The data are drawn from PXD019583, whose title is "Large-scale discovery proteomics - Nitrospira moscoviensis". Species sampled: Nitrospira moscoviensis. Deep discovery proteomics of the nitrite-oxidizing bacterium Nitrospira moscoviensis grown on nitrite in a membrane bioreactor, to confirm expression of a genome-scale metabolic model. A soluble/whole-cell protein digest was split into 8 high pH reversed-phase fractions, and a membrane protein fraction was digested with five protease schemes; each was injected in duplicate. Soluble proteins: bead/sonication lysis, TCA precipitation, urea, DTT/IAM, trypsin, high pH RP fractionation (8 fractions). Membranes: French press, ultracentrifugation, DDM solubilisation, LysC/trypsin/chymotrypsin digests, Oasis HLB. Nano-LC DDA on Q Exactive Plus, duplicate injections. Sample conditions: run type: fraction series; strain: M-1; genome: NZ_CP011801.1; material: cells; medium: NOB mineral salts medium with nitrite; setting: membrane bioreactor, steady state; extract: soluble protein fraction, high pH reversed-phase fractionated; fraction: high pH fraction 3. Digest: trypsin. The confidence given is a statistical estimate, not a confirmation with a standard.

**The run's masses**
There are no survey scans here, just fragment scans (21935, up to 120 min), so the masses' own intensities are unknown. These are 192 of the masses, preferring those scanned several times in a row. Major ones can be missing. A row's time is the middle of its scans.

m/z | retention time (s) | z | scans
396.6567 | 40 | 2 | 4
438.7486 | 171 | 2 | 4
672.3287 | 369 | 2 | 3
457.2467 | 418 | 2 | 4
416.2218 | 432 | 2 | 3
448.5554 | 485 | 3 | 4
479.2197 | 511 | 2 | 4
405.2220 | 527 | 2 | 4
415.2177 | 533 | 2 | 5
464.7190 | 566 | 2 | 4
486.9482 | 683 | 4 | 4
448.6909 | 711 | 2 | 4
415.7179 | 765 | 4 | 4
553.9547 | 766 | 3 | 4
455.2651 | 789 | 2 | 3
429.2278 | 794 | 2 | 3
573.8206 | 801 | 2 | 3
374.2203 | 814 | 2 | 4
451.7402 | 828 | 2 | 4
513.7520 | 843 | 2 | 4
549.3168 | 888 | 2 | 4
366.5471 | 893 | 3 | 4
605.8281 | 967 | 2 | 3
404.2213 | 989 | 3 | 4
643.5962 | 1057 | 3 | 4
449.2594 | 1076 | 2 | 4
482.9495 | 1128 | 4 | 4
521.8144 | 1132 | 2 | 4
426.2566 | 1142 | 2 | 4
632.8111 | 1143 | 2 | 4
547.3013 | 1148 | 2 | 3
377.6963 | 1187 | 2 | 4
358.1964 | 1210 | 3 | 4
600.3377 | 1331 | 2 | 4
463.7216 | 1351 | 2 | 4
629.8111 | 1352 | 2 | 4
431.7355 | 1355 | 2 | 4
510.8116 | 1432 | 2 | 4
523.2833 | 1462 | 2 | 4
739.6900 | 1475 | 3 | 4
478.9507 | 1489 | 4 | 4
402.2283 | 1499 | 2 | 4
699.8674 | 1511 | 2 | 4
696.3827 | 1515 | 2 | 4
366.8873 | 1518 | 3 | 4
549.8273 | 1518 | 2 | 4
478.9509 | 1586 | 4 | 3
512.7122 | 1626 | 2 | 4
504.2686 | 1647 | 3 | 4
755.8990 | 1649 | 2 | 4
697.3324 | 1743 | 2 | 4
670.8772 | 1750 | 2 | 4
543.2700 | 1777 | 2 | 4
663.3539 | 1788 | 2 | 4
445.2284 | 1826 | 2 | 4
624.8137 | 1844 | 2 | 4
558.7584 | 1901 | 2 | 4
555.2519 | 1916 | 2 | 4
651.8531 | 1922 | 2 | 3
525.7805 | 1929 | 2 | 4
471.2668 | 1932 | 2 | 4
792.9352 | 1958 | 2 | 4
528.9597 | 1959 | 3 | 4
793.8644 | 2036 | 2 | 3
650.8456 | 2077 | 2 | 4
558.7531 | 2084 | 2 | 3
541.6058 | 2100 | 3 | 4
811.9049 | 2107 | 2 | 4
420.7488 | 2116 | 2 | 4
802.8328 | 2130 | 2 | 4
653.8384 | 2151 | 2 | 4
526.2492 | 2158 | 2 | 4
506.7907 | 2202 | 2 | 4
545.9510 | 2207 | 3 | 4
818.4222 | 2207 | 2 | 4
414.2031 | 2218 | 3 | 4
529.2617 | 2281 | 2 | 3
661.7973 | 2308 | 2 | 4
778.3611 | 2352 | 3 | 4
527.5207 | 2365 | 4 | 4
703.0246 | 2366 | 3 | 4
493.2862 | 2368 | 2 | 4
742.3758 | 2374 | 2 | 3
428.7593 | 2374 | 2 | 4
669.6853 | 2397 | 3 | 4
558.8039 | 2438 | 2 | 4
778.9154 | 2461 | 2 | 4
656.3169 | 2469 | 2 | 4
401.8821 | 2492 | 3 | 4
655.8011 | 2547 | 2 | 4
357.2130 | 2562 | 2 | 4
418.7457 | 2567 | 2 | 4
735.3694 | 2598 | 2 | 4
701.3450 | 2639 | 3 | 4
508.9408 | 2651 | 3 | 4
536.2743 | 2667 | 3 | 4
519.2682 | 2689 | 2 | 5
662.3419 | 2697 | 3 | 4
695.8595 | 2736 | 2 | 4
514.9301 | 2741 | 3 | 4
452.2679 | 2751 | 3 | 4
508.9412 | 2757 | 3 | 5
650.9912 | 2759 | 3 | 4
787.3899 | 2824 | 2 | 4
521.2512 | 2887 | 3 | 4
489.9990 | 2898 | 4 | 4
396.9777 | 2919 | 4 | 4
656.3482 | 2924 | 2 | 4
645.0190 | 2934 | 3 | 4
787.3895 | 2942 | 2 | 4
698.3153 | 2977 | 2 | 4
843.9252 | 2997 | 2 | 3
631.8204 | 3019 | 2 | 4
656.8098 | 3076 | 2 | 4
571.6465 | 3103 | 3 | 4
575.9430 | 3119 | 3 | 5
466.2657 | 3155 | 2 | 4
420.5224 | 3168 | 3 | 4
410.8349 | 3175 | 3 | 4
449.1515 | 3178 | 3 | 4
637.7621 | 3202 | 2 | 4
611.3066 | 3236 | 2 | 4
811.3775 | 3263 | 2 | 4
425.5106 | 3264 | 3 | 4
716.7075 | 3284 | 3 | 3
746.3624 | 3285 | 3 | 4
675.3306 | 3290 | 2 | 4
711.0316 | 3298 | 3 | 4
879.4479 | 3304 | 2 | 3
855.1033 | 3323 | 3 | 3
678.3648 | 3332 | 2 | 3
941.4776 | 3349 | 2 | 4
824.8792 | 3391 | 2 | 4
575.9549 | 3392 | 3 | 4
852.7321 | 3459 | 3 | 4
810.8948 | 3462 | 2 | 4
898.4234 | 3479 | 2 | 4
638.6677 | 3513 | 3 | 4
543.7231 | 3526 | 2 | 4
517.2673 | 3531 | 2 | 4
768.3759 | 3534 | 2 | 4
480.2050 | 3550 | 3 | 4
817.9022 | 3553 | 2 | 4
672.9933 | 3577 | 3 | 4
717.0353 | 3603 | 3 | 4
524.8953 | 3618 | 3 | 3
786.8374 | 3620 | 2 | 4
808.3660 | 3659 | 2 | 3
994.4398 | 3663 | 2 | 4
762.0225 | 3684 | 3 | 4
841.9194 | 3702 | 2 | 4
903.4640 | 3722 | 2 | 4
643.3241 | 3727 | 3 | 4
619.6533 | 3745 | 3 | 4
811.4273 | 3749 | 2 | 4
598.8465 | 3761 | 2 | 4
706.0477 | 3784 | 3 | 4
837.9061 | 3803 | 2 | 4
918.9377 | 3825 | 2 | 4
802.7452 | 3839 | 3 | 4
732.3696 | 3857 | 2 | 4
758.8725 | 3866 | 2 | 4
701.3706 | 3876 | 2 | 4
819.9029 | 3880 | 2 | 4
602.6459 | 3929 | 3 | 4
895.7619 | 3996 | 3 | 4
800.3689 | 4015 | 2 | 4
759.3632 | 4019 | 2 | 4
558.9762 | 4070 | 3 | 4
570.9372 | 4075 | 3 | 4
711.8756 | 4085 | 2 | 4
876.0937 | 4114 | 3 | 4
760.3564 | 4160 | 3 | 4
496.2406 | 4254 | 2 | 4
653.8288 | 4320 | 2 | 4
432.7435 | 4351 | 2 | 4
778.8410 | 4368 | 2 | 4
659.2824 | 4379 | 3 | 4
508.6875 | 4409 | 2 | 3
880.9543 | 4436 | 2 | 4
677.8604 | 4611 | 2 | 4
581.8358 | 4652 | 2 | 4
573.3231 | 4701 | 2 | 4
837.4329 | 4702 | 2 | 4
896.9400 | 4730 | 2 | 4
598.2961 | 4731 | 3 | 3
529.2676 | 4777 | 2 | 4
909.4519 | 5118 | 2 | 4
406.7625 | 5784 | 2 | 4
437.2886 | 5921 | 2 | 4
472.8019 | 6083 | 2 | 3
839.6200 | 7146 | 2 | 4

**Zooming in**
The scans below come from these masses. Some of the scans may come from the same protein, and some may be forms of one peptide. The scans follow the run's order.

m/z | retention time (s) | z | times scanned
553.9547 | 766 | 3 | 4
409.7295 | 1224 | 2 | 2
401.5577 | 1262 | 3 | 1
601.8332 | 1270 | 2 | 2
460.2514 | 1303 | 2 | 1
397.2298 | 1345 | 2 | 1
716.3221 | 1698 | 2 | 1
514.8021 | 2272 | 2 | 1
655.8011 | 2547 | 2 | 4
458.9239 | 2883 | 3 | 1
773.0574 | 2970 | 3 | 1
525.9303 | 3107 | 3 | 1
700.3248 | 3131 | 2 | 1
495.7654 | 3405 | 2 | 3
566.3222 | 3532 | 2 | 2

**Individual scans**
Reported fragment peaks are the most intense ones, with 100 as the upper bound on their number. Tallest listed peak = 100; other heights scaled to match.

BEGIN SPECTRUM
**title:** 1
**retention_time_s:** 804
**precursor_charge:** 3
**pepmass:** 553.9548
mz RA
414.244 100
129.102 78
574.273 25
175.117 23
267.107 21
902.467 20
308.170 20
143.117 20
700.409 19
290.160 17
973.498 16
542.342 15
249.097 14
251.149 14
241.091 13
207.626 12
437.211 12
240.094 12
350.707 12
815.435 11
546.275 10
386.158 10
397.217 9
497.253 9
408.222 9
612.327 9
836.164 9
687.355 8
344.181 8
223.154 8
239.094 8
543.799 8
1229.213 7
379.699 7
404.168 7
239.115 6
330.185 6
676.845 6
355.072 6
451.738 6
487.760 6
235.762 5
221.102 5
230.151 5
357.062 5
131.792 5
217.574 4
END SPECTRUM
Call: GLHEHLASN[Deamidated]GTKPAAR (secure, 99%)
Source protein: 3-dehydroquinate dehydratase (aroQ, A0A0K2GD24)
Peak assignments: 143.117 a2, 175.117 y1, 207.626 y4++, 223.154 LH-CO internal, 230.151 TK internal, 239.115 HE-CO internal, 249.097 HE-H2O internal, 251.149 LH internal, 267.107 HE internal, 290.160 b3-H2O, 308.170 b3, 344.181 b6++, 350.707 y7++, 379.699 b7++, 386.158 HEH-H2O internal, 397.217 y4-NH3, 404.168 HEH internal, 408.222 y8++, 414.244 y4, 437.211 b4, 451.738 y9++, 497.253 y14+++, 542.342 y5, 543.799 y11++, 546.275 a5, 574.273 b5, 612.327 y12++, 676.845 y13++, 687.355 b6, 700.409 y7, 815.435 y8, 902.467 y9, 973.498 y10

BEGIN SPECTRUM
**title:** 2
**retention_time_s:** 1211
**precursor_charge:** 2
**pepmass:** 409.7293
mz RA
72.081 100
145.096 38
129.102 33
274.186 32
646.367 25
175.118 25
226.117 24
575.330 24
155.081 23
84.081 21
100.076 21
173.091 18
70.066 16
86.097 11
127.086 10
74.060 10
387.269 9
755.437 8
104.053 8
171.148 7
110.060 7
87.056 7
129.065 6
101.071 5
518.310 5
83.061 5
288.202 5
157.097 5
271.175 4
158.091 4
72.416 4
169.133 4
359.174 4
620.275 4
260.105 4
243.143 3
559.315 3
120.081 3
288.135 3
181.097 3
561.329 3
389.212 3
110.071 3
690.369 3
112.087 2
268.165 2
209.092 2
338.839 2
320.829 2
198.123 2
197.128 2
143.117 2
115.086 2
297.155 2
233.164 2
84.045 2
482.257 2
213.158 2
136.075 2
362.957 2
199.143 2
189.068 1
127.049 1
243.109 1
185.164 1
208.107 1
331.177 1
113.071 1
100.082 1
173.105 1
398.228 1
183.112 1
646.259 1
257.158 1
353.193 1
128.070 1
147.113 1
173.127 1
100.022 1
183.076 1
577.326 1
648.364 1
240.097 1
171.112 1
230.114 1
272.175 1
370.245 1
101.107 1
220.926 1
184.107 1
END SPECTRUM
Call: ATAGMVIR (secure, 99%)
Source protein: Putative NADH-quinone oxidoreductase, subunit G (NITMOv2_0163, A0A0K2G6N0)
Peak assignments: 72.081 imm. V, 74.060 imm. T, 86.097 imm. L/I, 101.071 AG-CO internal, 104.053 imm. M, 112.087 imm. R-NH3, 129.065 AG internal, 145.096 a2, 155.081 b2-H2O, 158.091 y1-NH3, 173.091 b2, 175.118 y1, 185.164 VI-CO internal, 189.068 GM internal, 213.158 VI internal, 226.117 b3-H2O, 230.114 TAG internal, 260.105 AGM internal, 271.175 y2-NH3, 288.135 GMV internal, 288.202 y2, 359.174 AGMV internal, 370.245 y3-NH3, 387.269 y3, 518.310 y4, 575.330 y5, 646.367 y6

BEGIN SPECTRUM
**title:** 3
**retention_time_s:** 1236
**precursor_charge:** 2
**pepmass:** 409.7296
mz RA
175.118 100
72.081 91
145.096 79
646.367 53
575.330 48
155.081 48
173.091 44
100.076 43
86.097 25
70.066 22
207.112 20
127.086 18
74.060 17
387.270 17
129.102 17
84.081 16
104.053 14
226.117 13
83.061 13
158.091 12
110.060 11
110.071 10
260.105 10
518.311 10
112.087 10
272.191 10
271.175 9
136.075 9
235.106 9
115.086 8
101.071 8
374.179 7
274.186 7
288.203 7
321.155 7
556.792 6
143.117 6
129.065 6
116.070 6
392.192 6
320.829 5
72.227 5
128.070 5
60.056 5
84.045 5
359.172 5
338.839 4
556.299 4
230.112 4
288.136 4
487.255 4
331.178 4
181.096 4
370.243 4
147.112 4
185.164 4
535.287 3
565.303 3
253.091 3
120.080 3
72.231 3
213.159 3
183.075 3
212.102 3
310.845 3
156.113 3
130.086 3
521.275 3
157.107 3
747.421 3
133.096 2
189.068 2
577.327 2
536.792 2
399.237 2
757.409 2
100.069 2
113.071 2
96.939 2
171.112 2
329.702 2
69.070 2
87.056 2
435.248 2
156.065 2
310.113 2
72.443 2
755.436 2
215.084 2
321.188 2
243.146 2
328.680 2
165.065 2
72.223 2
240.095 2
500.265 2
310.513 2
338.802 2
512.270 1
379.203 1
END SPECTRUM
Same precursor as scan 2 and at about the same time. Recurring here: scan 2's b2, y1, y2, y3, y4, y5 and y6.
Call: ATAGMVIR (secure, 99%)
Source protein: Putative NADH-quinone oxidoreductase, subunit G (NITMOv2_0163, A0A0K2G6N0)
Peak assignments: 72.081 imm. V, 74.060 imm. T, 86.097 imm. L/I, 101.071 AG-CO internal, 104.053 imm. M, 112.087 imm. R-NH3, 129.065 AG internal, 145.096 a2, 155.081 b2-H2O, 157.107 y1-H2O, 158.091 y1-NH3, 173.091 b2, 175.118 y1, 185.164 VI-CO internal, 189.068 GM internal, 212.102 TAG-H2O internal, 213.159 VI internal, 226.117 b3-H2O, 230.112 TAG internal, 260.105 AGM internal, 271.175 y2-NH3, 288.136 GMV internal, 288.203 y2, 359.172 AGMV internal, 370.243 y3-NH3, 387.270 y3, 518.311 y4, 575.330 y5, 646.367 y6, 747.421 y7

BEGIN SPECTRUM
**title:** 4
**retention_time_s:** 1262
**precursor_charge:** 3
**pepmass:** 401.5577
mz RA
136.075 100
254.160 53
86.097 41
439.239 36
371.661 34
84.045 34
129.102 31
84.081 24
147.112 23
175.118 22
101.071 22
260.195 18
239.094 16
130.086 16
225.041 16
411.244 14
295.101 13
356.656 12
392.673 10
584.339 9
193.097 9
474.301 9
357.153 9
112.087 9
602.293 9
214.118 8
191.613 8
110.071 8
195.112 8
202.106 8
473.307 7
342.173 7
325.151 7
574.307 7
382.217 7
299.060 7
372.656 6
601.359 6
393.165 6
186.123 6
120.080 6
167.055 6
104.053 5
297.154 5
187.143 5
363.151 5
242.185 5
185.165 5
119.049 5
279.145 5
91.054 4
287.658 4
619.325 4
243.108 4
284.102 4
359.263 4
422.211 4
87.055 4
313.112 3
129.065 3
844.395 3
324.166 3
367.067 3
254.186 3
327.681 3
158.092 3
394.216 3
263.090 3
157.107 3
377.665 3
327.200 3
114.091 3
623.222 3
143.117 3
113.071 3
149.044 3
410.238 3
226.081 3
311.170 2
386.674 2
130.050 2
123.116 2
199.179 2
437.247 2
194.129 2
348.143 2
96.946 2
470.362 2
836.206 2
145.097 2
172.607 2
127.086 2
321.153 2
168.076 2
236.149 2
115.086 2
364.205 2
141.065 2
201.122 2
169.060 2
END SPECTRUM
Call: RPQGYQNVLK (secure, 99%)
Source protein: Putative NADH-quinone oxidoreductase, subunit G (NITMOv2_0163, A0A0K2G6N0)
Peak assignments: 84.045 imm. Q-NH3, 84.081 imm. K-NH3, 86.097 imm. L/I, 87.055 imm. N, 101.071 imm. Q, 112.087 imm. R-NH3, 129.102 y1-H2O, 130.086 y1-NH3, 136.075 imm. Y, 147.112 y1, 191.613 b3++, 236.149 b2-H2O, 242.185 y2-H2O, 254.160 b2, 260.195 y2, 327.200 NVL internal, 342.173 QNV internal, 359.263 y3, 364.205 b3-H2O, 382.217 b3, 411.244 a4, 422.211 b4-NH3, 439.239 b4, 473.307 y4, 574.307 a5, 584.339 y5-NH3, 601.359 y5, 602.293 b5, 844.395 b7

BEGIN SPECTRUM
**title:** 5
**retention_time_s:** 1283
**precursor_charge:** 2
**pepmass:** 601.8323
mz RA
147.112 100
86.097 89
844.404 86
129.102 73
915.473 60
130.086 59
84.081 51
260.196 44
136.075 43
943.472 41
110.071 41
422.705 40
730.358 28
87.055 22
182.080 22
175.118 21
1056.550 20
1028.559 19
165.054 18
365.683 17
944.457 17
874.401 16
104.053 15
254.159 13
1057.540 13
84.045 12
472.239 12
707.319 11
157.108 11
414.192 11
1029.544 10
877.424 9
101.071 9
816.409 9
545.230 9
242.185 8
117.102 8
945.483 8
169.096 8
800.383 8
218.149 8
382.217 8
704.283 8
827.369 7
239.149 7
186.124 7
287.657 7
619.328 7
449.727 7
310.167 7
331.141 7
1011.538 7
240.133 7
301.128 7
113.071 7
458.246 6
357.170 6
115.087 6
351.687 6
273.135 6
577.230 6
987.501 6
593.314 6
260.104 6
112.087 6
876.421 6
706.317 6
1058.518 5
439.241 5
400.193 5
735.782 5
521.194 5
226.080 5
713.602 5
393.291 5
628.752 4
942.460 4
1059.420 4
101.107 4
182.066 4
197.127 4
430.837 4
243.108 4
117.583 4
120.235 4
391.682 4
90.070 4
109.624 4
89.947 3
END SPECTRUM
Same neutral mass as scan 4, in a different charge state and at about the same time. The peaks in common include that scan's b2, b3, b4, b7, y1 and y2.
Call: RPQGYQNVLK (secure, 99%)
Source protein: Putative NADH-quinone oxidoreductase, subunit G (NITMOv2_0163, A0A0K2G6N0)
Peak assignments: 84.045 imm. Q-NH3, 84.081 imm. K-NH3, 86.097 imm. L/I, 87.055 imm. N, 101.071 imm. Q, 101.107 imm. K, 112.087 imm. R-NH3, 129.102 y1-H2O, 130.086 y1-NH3, 136.075 imm. Y, 147.112 y1, 242.185 y2-H2O, 243.108 QN internal, 254.159 b2, 260.196 y2, 357.170 b6-NH3++, 365.683 b6++, 382.217 b3, 414.192 b7-NH3++, 422.705 b7++, 439.241 b4, 472.239 b8++, 593.314 prec-NH3++, 730.358 b6, 816.409 a7, 827.369 b7-NH3, 844.404 b7, 915.473 a8, 943.472 b8, 1028.559 a9, 1029.544 y9-NH3, 1056.550 b9

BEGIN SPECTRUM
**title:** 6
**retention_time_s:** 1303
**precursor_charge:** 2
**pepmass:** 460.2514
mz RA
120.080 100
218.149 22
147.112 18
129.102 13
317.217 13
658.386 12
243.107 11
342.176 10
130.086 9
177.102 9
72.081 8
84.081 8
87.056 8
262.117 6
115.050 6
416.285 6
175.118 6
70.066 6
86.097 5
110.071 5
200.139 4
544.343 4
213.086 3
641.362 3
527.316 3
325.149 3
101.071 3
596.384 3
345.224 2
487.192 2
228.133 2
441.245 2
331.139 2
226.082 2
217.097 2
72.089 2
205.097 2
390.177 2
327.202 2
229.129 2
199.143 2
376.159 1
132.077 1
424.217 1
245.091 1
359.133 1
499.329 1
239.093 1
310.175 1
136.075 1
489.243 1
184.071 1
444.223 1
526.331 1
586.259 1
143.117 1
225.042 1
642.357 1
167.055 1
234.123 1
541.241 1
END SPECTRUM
Call: GGFNQVVAK (secure, 99%)
Source protein: Putative NADH-quinone oxidoreductase, subunit G (NITMOv2_0163, A0A0K2G6N0)
Peak assignments: 72.081 imm. V, 84.081 imm. K-NH3, 87.056 a2, 101.071 imm. Q, 115.050 b2, 120.080 imm. F, 129.102 y1-H2O, 130.086 y1-NH3, 147.112 y1, 177.102 GF-CO internal, 199.143 VV internal, 200.139 y2-H2O, 205.097 GF internal, 218.149 y2, 228.133 QV internal, 234.123 a3, 243.107 NQ internal, 262.117 b3, 317.217 y3, 327.202 QVV internal, 342.176 NQV internal, 359.133 b4-NH3, 376.159 b4, 390.177 FNQ internal, 416.285 y4, 441.245 NQVV internal, 487.192 b5-NH3, 489.243 FNQV internal, 527.316 y5-NH3, 544.343 y5, 586.259 b6-NH3, 641.362 y6-NH3, 658.386 y6

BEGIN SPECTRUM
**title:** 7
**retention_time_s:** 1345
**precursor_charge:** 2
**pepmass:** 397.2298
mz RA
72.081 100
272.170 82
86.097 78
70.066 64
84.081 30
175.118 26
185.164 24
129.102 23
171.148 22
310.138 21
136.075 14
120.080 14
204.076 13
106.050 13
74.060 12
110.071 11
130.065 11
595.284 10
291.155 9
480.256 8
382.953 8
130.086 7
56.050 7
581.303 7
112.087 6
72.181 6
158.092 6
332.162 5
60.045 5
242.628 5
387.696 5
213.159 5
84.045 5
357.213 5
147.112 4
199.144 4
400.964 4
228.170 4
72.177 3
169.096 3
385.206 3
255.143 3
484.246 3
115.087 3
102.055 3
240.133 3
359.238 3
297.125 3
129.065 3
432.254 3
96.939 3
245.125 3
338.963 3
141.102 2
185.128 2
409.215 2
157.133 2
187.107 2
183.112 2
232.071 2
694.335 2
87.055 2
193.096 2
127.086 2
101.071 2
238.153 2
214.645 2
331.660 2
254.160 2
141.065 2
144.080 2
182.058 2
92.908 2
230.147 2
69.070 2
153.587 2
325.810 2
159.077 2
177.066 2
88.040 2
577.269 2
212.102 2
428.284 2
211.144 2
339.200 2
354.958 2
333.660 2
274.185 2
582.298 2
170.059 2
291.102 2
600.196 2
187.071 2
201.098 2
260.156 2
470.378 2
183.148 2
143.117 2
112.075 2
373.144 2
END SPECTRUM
Call: no peptide assigned

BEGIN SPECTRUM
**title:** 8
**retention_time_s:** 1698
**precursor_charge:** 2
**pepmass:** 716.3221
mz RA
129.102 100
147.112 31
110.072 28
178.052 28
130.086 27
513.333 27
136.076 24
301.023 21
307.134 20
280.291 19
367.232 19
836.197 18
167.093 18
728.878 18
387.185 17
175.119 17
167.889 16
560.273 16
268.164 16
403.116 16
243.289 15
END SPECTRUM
Call: not identified

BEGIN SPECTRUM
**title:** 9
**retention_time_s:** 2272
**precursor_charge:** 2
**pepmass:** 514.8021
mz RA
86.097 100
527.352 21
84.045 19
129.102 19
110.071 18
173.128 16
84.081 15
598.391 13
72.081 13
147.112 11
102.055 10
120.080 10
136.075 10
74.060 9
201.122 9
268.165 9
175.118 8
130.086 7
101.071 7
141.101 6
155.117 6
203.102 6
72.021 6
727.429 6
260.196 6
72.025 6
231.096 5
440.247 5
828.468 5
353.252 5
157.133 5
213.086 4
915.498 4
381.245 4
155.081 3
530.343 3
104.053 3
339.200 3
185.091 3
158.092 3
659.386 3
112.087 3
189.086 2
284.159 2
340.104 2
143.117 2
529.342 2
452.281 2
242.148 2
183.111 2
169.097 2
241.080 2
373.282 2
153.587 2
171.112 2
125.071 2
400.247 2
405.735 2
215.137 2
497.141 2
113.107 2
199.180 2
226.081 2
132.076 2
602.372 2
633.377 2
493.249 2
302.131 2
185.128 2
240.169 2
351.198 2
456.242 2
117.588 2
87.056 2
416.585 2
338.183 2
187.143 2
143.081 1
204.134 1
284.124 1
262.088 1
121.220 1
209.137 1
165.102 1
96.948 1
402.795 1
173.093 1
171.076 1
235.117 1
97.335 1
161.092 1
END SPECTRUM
Call: LSTEAPGLIK (secure, 99%)
Source protein: Putative NADH-quinone oxidoreductase, subunit G (NITMOv2_0163, A0A0K2G6N0)
Peak assignments: 74.060 imm. T, 84.045 imm. E-H2O, 84.081 imm. K-NH3, 86.097 imm. L/I, 102.055 imm. E, 129.102 y1-H2O, 130.086 y1-NH3, 141.101 AP-CO internal, 143.117 GL-CO internal, 147.112 y1, 155.081 PG internal, 161.092 ST-CO internal, 169.097 AP internal, 171.076 ST-H2O internal, 171.112 GL internal, 173.128 a2, 183.111 b2-H2O, 189.086 ST internal, 201.122 b2, 203.102 TE-CO internal, 213.086 TE-H2O internal, 231.096 TE internal, 260.196 y2, 268.165 PGL internal, 284.124 TEA-H2O internal, 284.159 b3-H2O, 302.131 TEA internal, 339.200 APGL internal, 373.282 y3, 381.245 PGLI internal, 405.735 y8-H2O++, 527.352 y5, 598.391 y6, 727.429 y7, 828.468 y8, 915.498 y9

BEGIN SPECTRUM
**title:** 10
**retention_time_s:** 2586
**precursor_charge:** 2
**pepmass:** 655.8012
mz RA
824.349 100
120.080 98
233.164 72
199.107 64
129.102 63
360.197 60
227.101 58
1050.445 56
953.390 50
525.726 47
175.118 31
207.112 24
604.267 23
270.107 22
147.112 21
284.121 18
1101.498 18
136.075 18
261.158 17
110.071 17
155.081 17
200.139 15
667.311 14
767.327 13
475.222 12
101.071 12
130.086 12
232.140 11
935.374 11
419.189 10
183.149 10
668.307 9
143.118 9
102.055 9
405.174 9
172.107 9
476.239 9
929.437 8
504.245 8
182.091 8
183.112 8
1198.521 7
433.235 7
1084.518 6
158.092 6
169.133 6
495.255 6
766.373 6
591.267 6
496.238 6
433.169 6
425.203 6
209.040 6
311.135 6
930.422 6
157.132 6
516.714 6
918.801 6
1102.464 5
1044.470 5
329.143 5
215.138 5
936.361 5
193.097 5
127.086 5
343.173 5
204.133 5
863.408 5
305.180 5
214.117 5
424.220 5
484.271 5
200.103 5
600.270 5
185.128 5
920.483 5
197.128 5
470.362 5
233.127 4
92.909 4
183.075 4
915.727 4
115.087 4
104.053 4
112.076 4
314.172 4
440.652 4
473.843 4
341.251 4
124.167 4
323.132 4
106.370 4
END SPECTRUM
Call: FLPEGYEDQGR (secure, 99%)
Source protein: YokE-like PH domain-containing protein (NITMOv2_0928, A0A0K2G9U2)
Peak assignments: 101.071 imm. Q, 102.055 imm. E, 120.080 imm. F, 136.075 imm. Y, 158.092 y1-NH3, 175.118 y1, 199.107 PE-CO internal, 227.101 PE internal, 232.140 y2, 233.164 a2, 261.158 b2, 284.121 PEG internal, 343.173 y3-NH3, 360.197 y3, 475.222 y4, 516.714 y9-H2O++, 525.726 y9++, 604.267 y5, 767.327 y6, 824.349 y7, 935.374 y8-H2O, 936.361 y8-NH3, 953.390 y8, 1050.445 y9

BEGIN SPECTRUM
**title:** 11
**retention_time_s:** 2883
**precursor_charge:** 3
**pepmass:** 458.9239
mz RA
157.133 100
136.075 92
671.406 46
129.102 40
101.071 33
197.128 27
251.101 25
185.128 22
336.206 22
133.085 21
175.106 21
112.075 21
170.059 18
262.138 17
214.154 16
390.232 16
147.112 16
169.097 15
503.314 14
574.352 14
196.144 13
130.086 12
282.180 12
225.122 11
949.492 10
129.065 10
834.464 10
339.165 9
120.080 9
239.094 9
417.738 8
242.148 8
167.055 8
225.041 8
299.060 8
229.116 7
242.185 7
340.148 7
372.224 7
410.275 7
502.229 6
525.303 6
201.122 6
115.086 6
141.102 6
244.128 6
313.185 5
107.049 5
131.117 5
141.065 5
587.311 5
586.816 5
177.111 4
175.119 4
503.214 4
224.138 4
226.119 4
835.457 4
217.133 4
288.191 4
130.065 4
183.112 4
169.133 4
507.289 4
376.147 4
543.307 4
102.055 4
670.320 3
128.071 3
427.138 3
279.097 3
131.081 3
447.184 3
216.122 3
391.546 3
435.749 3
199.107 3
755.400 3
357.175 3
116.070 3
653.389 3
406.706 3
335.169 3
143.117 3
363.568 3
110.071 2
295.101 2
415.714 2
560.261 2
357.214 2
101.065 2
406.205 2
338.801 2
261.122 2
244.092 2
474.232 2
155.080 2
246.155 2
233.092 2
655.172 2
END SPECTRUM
Call: ALQIDYPALKDK (secure, 99%)
Source protein: YokE-like PH domain-containing protein (NITMOv2_0928, A0A0K2G9U2)
Peak assignments: 101.071 imm. Q, 129.102 y1-H2O, 130.086 y1-NH3, 136.075 imm. Y, 141.102 PA-CO internal, 147.112 y1, 157.133 a2, 169.097 PA internal, 185.128 b2, 201.122 ID-CO internal, 214.154 LQ-CO internal, 229.116 ID internal, 242.148 LQ internal, 242.185 LK internal, 244.128 y2-H2O, 251.101 DY-CO internal, 261.122 YP internal, 262.138 y2, 279.097 DY internal, 282.180 PAL internal, 313.185 b3, 336.206 y6++, 357.175 QID internal, 357.214 LKD internal, 372.224 y3-H2O, 376.147 DYP internal, 390.232 y3, 410.275 PALK internal, 417.738 y7++, 447.184 DYPA internal, 503.314 y4, 525.303 PALKD internal, 574.352 y5, 586.816 y10-H2O++, 587.311 y10-NH3++, 653.389 y6-H2O, 671.406 y6, 834.464 y7, 949.492 y8

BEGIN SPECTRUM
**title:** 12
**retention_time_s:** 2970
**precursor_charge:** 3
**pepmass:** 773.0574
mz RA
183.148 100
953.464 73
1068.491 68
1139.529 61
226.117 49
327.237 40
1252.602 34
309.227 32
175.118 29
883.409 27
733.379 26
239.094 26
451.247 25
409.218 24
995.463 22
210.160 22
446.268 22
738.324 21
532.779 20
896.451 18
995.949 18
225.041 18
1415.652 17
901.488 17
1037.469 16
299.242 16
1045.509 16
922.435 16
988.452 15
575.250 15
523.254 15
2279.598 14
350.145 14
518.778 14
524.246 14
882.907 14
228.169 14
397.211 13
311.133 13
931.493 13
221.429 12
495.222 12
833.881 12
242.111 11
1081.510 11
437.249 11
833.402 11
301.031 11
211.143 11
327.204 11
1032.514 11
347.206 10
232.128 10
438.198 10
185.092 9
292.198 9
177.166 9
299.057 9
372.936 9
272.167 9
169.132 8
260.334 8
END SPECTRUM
Call: KVVPQPDHYLAN[Deamidated]GYSAEVATR with an M+1 precursor (probable, 90%)
Source protein: Putative NADH-quinone oxidoreductase, subunit G (NITMOv2_0163, A0A0K2G6N0)
Peak assignments: 175.118 y1, 210.160 b2-H2O, 211.143 b2-NH3, 226.117 PQ internal, 228.169 b2, 299.242 a3, 309.227 b3-H2O, 327.237 b3, 347.206 y3, 350.145 PDH internal, 438.198 PQPD internal, 446.268 y4, 451.247 b8++, 532.779 b9++, 575.250 PQPDH internal, 733.379 y7, 882.907 y16++, 883.409 y16++ iso1, 896.451 y8, 901.488 b8, 953.464 y9, 995.463 y18++, 1068.491 y10, 1139.529 y11, 1252.602 y12, 1415.652 y13

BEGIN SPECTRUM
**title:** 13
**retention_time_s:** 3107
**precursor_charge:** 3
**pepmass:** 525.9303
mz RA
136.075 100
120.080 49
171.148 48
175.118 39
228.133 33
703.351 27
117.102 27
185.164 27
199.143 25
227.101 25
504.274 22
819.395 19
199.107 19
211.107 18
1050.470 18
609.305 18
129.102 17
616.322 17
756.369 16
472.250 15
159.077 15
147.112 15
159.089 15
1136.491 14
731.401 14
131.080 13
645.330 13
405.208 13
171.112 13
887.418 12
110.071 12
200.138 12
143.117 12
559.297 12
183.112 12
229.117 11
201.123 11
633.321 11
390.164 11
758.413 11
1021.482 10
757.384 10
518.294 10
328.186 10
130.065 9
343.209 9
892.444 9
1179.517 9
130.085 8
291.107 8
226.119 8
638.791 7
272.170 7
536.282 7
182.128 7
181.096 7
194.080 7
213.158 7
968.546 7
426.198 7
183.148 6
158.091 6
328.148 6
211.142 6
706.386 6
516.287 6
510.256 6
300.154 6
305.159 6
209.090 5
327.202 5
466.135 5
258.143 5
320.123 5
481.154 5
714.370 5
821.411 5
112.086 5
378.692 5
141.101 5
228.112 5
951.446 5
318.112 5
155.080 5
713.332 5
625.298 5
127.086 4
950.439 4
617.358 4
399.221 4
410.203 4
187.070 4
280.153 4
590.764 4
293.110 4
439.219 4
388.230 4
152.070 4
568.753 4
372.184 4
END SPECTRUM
Call: VQVIDAMWDNKEK (secure, 99%)
Source protein: YokE-like PH domain-containing protein (NITMOv2_0928, A0A0K2G9U2)
Peak assignments: 129.102 y1-H2O, 130.085 y1-NH3, 147.112 y1, 159.089 imm. W, 200.138 a2, 211.107 b2-NH3, 228.133 b2, 258.143 y2-H2O, 327.202 b3, 410.203 y6++, 518.294 y4, 568.753 y9++, 625.298 y10++, 633.321 y5, 757.384 b7, 819.395 y6, 950.439 y7, 951.446 y7 iso1, 1021.482 y8, 1136.491 y9

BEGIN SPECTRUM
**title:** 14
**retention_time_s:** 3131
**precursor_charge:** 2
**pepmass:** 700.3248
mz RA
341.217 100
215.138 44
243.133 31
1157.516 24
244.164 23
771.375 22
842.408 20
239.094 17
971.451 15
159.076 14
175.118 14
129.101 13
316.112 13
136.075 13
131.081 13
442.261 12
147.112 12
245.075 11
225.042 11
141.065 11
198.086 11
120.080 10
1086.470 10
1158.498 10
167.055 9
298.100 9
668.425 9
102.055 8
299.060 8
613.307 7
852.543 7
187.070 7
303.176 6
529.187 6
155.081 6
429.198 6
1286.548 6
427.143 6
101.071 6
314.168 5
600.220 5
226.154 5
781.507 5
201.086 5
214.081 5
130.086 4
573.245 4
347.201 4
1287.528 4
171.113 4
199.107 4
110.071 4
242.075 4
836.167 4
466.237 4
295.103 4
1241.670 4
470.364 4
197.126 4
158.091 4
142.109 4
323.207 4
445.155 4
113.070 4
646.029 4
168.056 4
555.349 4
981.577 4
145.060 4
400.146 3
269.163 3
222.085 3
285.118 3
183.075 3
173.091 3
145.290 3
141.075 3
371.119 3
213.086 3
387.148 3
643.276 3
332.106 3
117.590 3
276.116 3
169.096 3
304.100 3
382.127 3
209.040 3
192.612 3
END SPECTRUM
Call: IEADEAASFYGAR (secure, 99%)
Source protein: Plasmid stabilization system protein (NITMOv2_1885, A0A0K2GBH6)
Peak assignments: 102.055 imm. E, 120.080 imm. F, 136.075 imm. Y, 158.091 y1-NH3, 175.118 y1, 215.138 a2, 243.133 b2, 298.100 EAD-H2O internal, 303.176 y3, 314.168 b3, 316.112 EAD internal, 387.148 ADEA internal, 429.198 b4, 445.155 EADE internal, 466.237 y4, 613.307 y5, 771.375 y7, 842.408 y8, 971.451 y9, 1086.470 y10, 1157.516 y11, 1286.548 y12

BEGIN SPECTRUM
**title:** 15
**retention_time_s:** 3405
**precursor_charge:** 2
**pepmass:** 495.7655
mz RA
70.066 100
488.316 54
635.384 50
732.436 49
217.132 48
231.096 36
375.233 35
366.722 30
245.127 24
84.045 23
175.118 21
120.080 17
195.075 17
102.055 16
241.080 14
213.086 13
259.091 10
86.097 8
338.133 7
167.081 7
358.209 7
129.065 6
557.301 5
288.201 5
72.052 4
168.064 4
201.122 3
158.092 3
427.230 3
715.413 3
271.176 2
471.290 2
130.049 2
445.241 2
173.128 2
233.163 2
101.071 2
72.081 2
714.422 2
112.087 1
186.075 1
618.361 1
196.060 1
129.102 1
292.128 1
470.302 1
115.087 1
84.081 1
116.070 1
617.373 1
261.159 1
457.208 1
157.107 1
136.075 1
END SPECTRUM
Call: EEPFLSLR (secure, 99%)
Source protein: YokE-like PH domain-containing protein (NITMOv2_0928, A0A0K2G9U2)
Peak assignments: 70.066 imm. P, 84.045 imm. E-H2O, 86.097 imm. L/I, 102.055 a1, 112.087 imm. R-NH3, 120.080 imm. F, 157.107 y1-H2O, 158.092 y1-NH3, 173.128 LS-CO internal, 175.118 y1, 201.122 LS internal, 217.132 PF-CO internal, 231.096 a2, 233.163 FL-CO internal, 241.080 b2-H2O, 245.127 PF internal, 259.091 b2, 261.159 FL internal, 271.176 y2-NH3, 288.201 y2, 338.133 b3-H2O, 358.209 y3-NH3, 366.722 y6++, 375.233 y3, 445.241 PFLS internal, 470.302 y4-H2O, 471.290 y4-NH3, 488.316 y4, 617.373 y5-H2O, 618.361 y5-NH3, 635.384 y5, 714.422 y6-H2O, 715.413 y6-NH3, 732.436 y6

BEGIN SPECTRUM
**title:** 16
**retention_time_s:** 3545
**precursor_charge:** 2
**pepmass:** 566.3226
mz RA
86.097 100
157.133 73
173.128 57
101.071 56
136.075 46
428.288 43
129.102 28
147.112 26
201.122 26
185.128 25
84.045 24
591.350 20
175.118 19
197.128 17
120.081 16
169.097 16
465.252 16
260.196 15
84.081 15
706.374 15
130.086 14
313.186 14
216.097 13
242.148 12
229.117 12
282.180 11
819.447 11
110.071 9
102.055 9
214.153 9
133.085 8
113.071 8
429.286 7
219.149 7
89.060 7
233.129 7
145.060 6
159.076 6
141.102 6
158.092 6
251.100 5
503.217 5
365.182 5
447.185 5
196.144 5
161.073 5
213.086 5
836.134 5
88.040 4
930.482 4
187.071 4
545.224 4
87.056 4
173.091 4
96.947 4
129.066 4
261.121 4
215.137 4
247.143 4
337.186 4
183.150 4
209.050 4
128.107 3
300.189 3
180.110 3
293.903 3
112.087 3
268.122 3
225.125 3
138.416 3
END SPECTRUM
Compared with scan 11, the neutral mass is about 243.12 Da lighter. Recurring here: that scan's b2, b3 and y1. Moved by the same mass: scan 11's y4 to 260.196 (y2 here), y6 to 428.288 (y4 here), y7 to 591.350 (y5 here), y8 to 706.374 (y6 here).
Call: ALQIDYPALK (secure, 99%)
Source protein: YokE-like PH domain-containing protein (NITMOv2_0928, A0A0K2G9U2)
Peak assignments: 84.045 imm. Q-NH3, 84.081 imm. K-NH3, 86.097 imm. L/I, 88.040 imm. D, 101.071 imm. Q, 129.102 y1-H2O, 130.086 y1-NH3, 136.075 imm. Y, 141.102 PA-CO internal, 147.112 y1, 157.133 a2, 169.097 PA internal, 185.128 b2, 201.122 ID-CO internal, 214.153 LQ-CO internal, 229.117 ID internal, 233.129 YP-CO internal, 242.148 LQ internal, 260.196 y2, 261.121 YP internal, 282.180 PAL internal, 313.186 b3, 428.288 y4, 447.185 DYPA internal, 465.252 y8-H2O++, 591.350 y5, 706.374 y6, 819.447 y7, 930.482 y8-NH3

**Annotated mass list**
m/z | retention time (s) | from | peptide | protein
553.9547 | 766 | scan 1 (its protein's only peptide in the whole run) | GLHEHLASN[Deamidated]GTKPAAR | aroQ (rests on one peptide)
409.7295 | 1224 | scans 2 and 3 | ATAGMVIR | Putative NADH-quinone oxidoreductase, subunit G (A0A0K2G6N0)
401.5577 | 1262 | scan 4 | RPQGYQNVLK | Putative NADH-quinone oxidoreductase, subunit G (A0A0K2G6N0)
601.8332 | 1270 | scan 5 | RPQGYQNVLK | Putative NADH-quinone oxidoreductase, subunit G (A0A0K2G6N0)
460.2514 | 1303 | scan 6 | GGFNQVVAK | Putative NADH-quinone oxidoreductase, subunit G (A0A0K2G6N0)
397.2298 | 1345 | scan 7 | unlabelled | -
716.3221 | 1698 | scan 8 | unlabelled | -
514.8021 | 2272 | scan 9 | LSTEAPGLIK | Putative NADH-quinone oxidoreductase, subunit G (A0A0K2G6N0)
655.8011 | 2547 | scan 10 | FLPEGYEDQGR | YokE-like PH domain-containing protein (A0A0K2G9U2)
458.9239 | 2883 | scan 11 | ALQIDYPALKDK | YokE-like PH domain-containing protein (A0A0K2G9U2)
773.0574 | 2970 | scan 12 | KVVPQPDHYLAN[Deamidated]GYSAEVATR with an M+1 precursor | Putative NADH-quinone oxidoreductase, subunit G (A0A0K2G6N0)
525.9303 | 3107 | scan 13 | VQVIDAMWDNKEK | YokE-like PH domain-containing protein (A0A0K2G9U2)
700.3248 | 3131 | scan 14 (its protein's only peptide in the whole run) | IEADEAASFYGAR | Plasmid stabilization system protein (A0A0K2GBH6) (rests on one peptide)
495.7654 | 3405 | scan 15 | EEPFLSLR | YokE-like PH domain-containing protein (A0A0K2G9U2)
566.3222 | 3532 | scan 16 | ALQIDYPALK | YokE-like PH domain-containing protein (A0A0K2G9U2)

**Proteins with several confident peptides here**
- Scans 2, 3, 4, 5, 6, 9 and 12: 5 peptides of Putative NADH-quinone oxidoreductase, subunit G (NITMOv2_0163, A0A0K2G6N0). These scans cover residues 80-87, 184-192, 534-543, 752-772 and 800-809 of its 901 residues.
- Scans 10, 11, 13, 15 and 16: 5 peptides of YokE-like PH domain-containing protein (NITMOv2_0928, A0A0K2G9U2). These scans cover residues 28-39, 57-67, 102-114 and 117-124 of its 160 residues.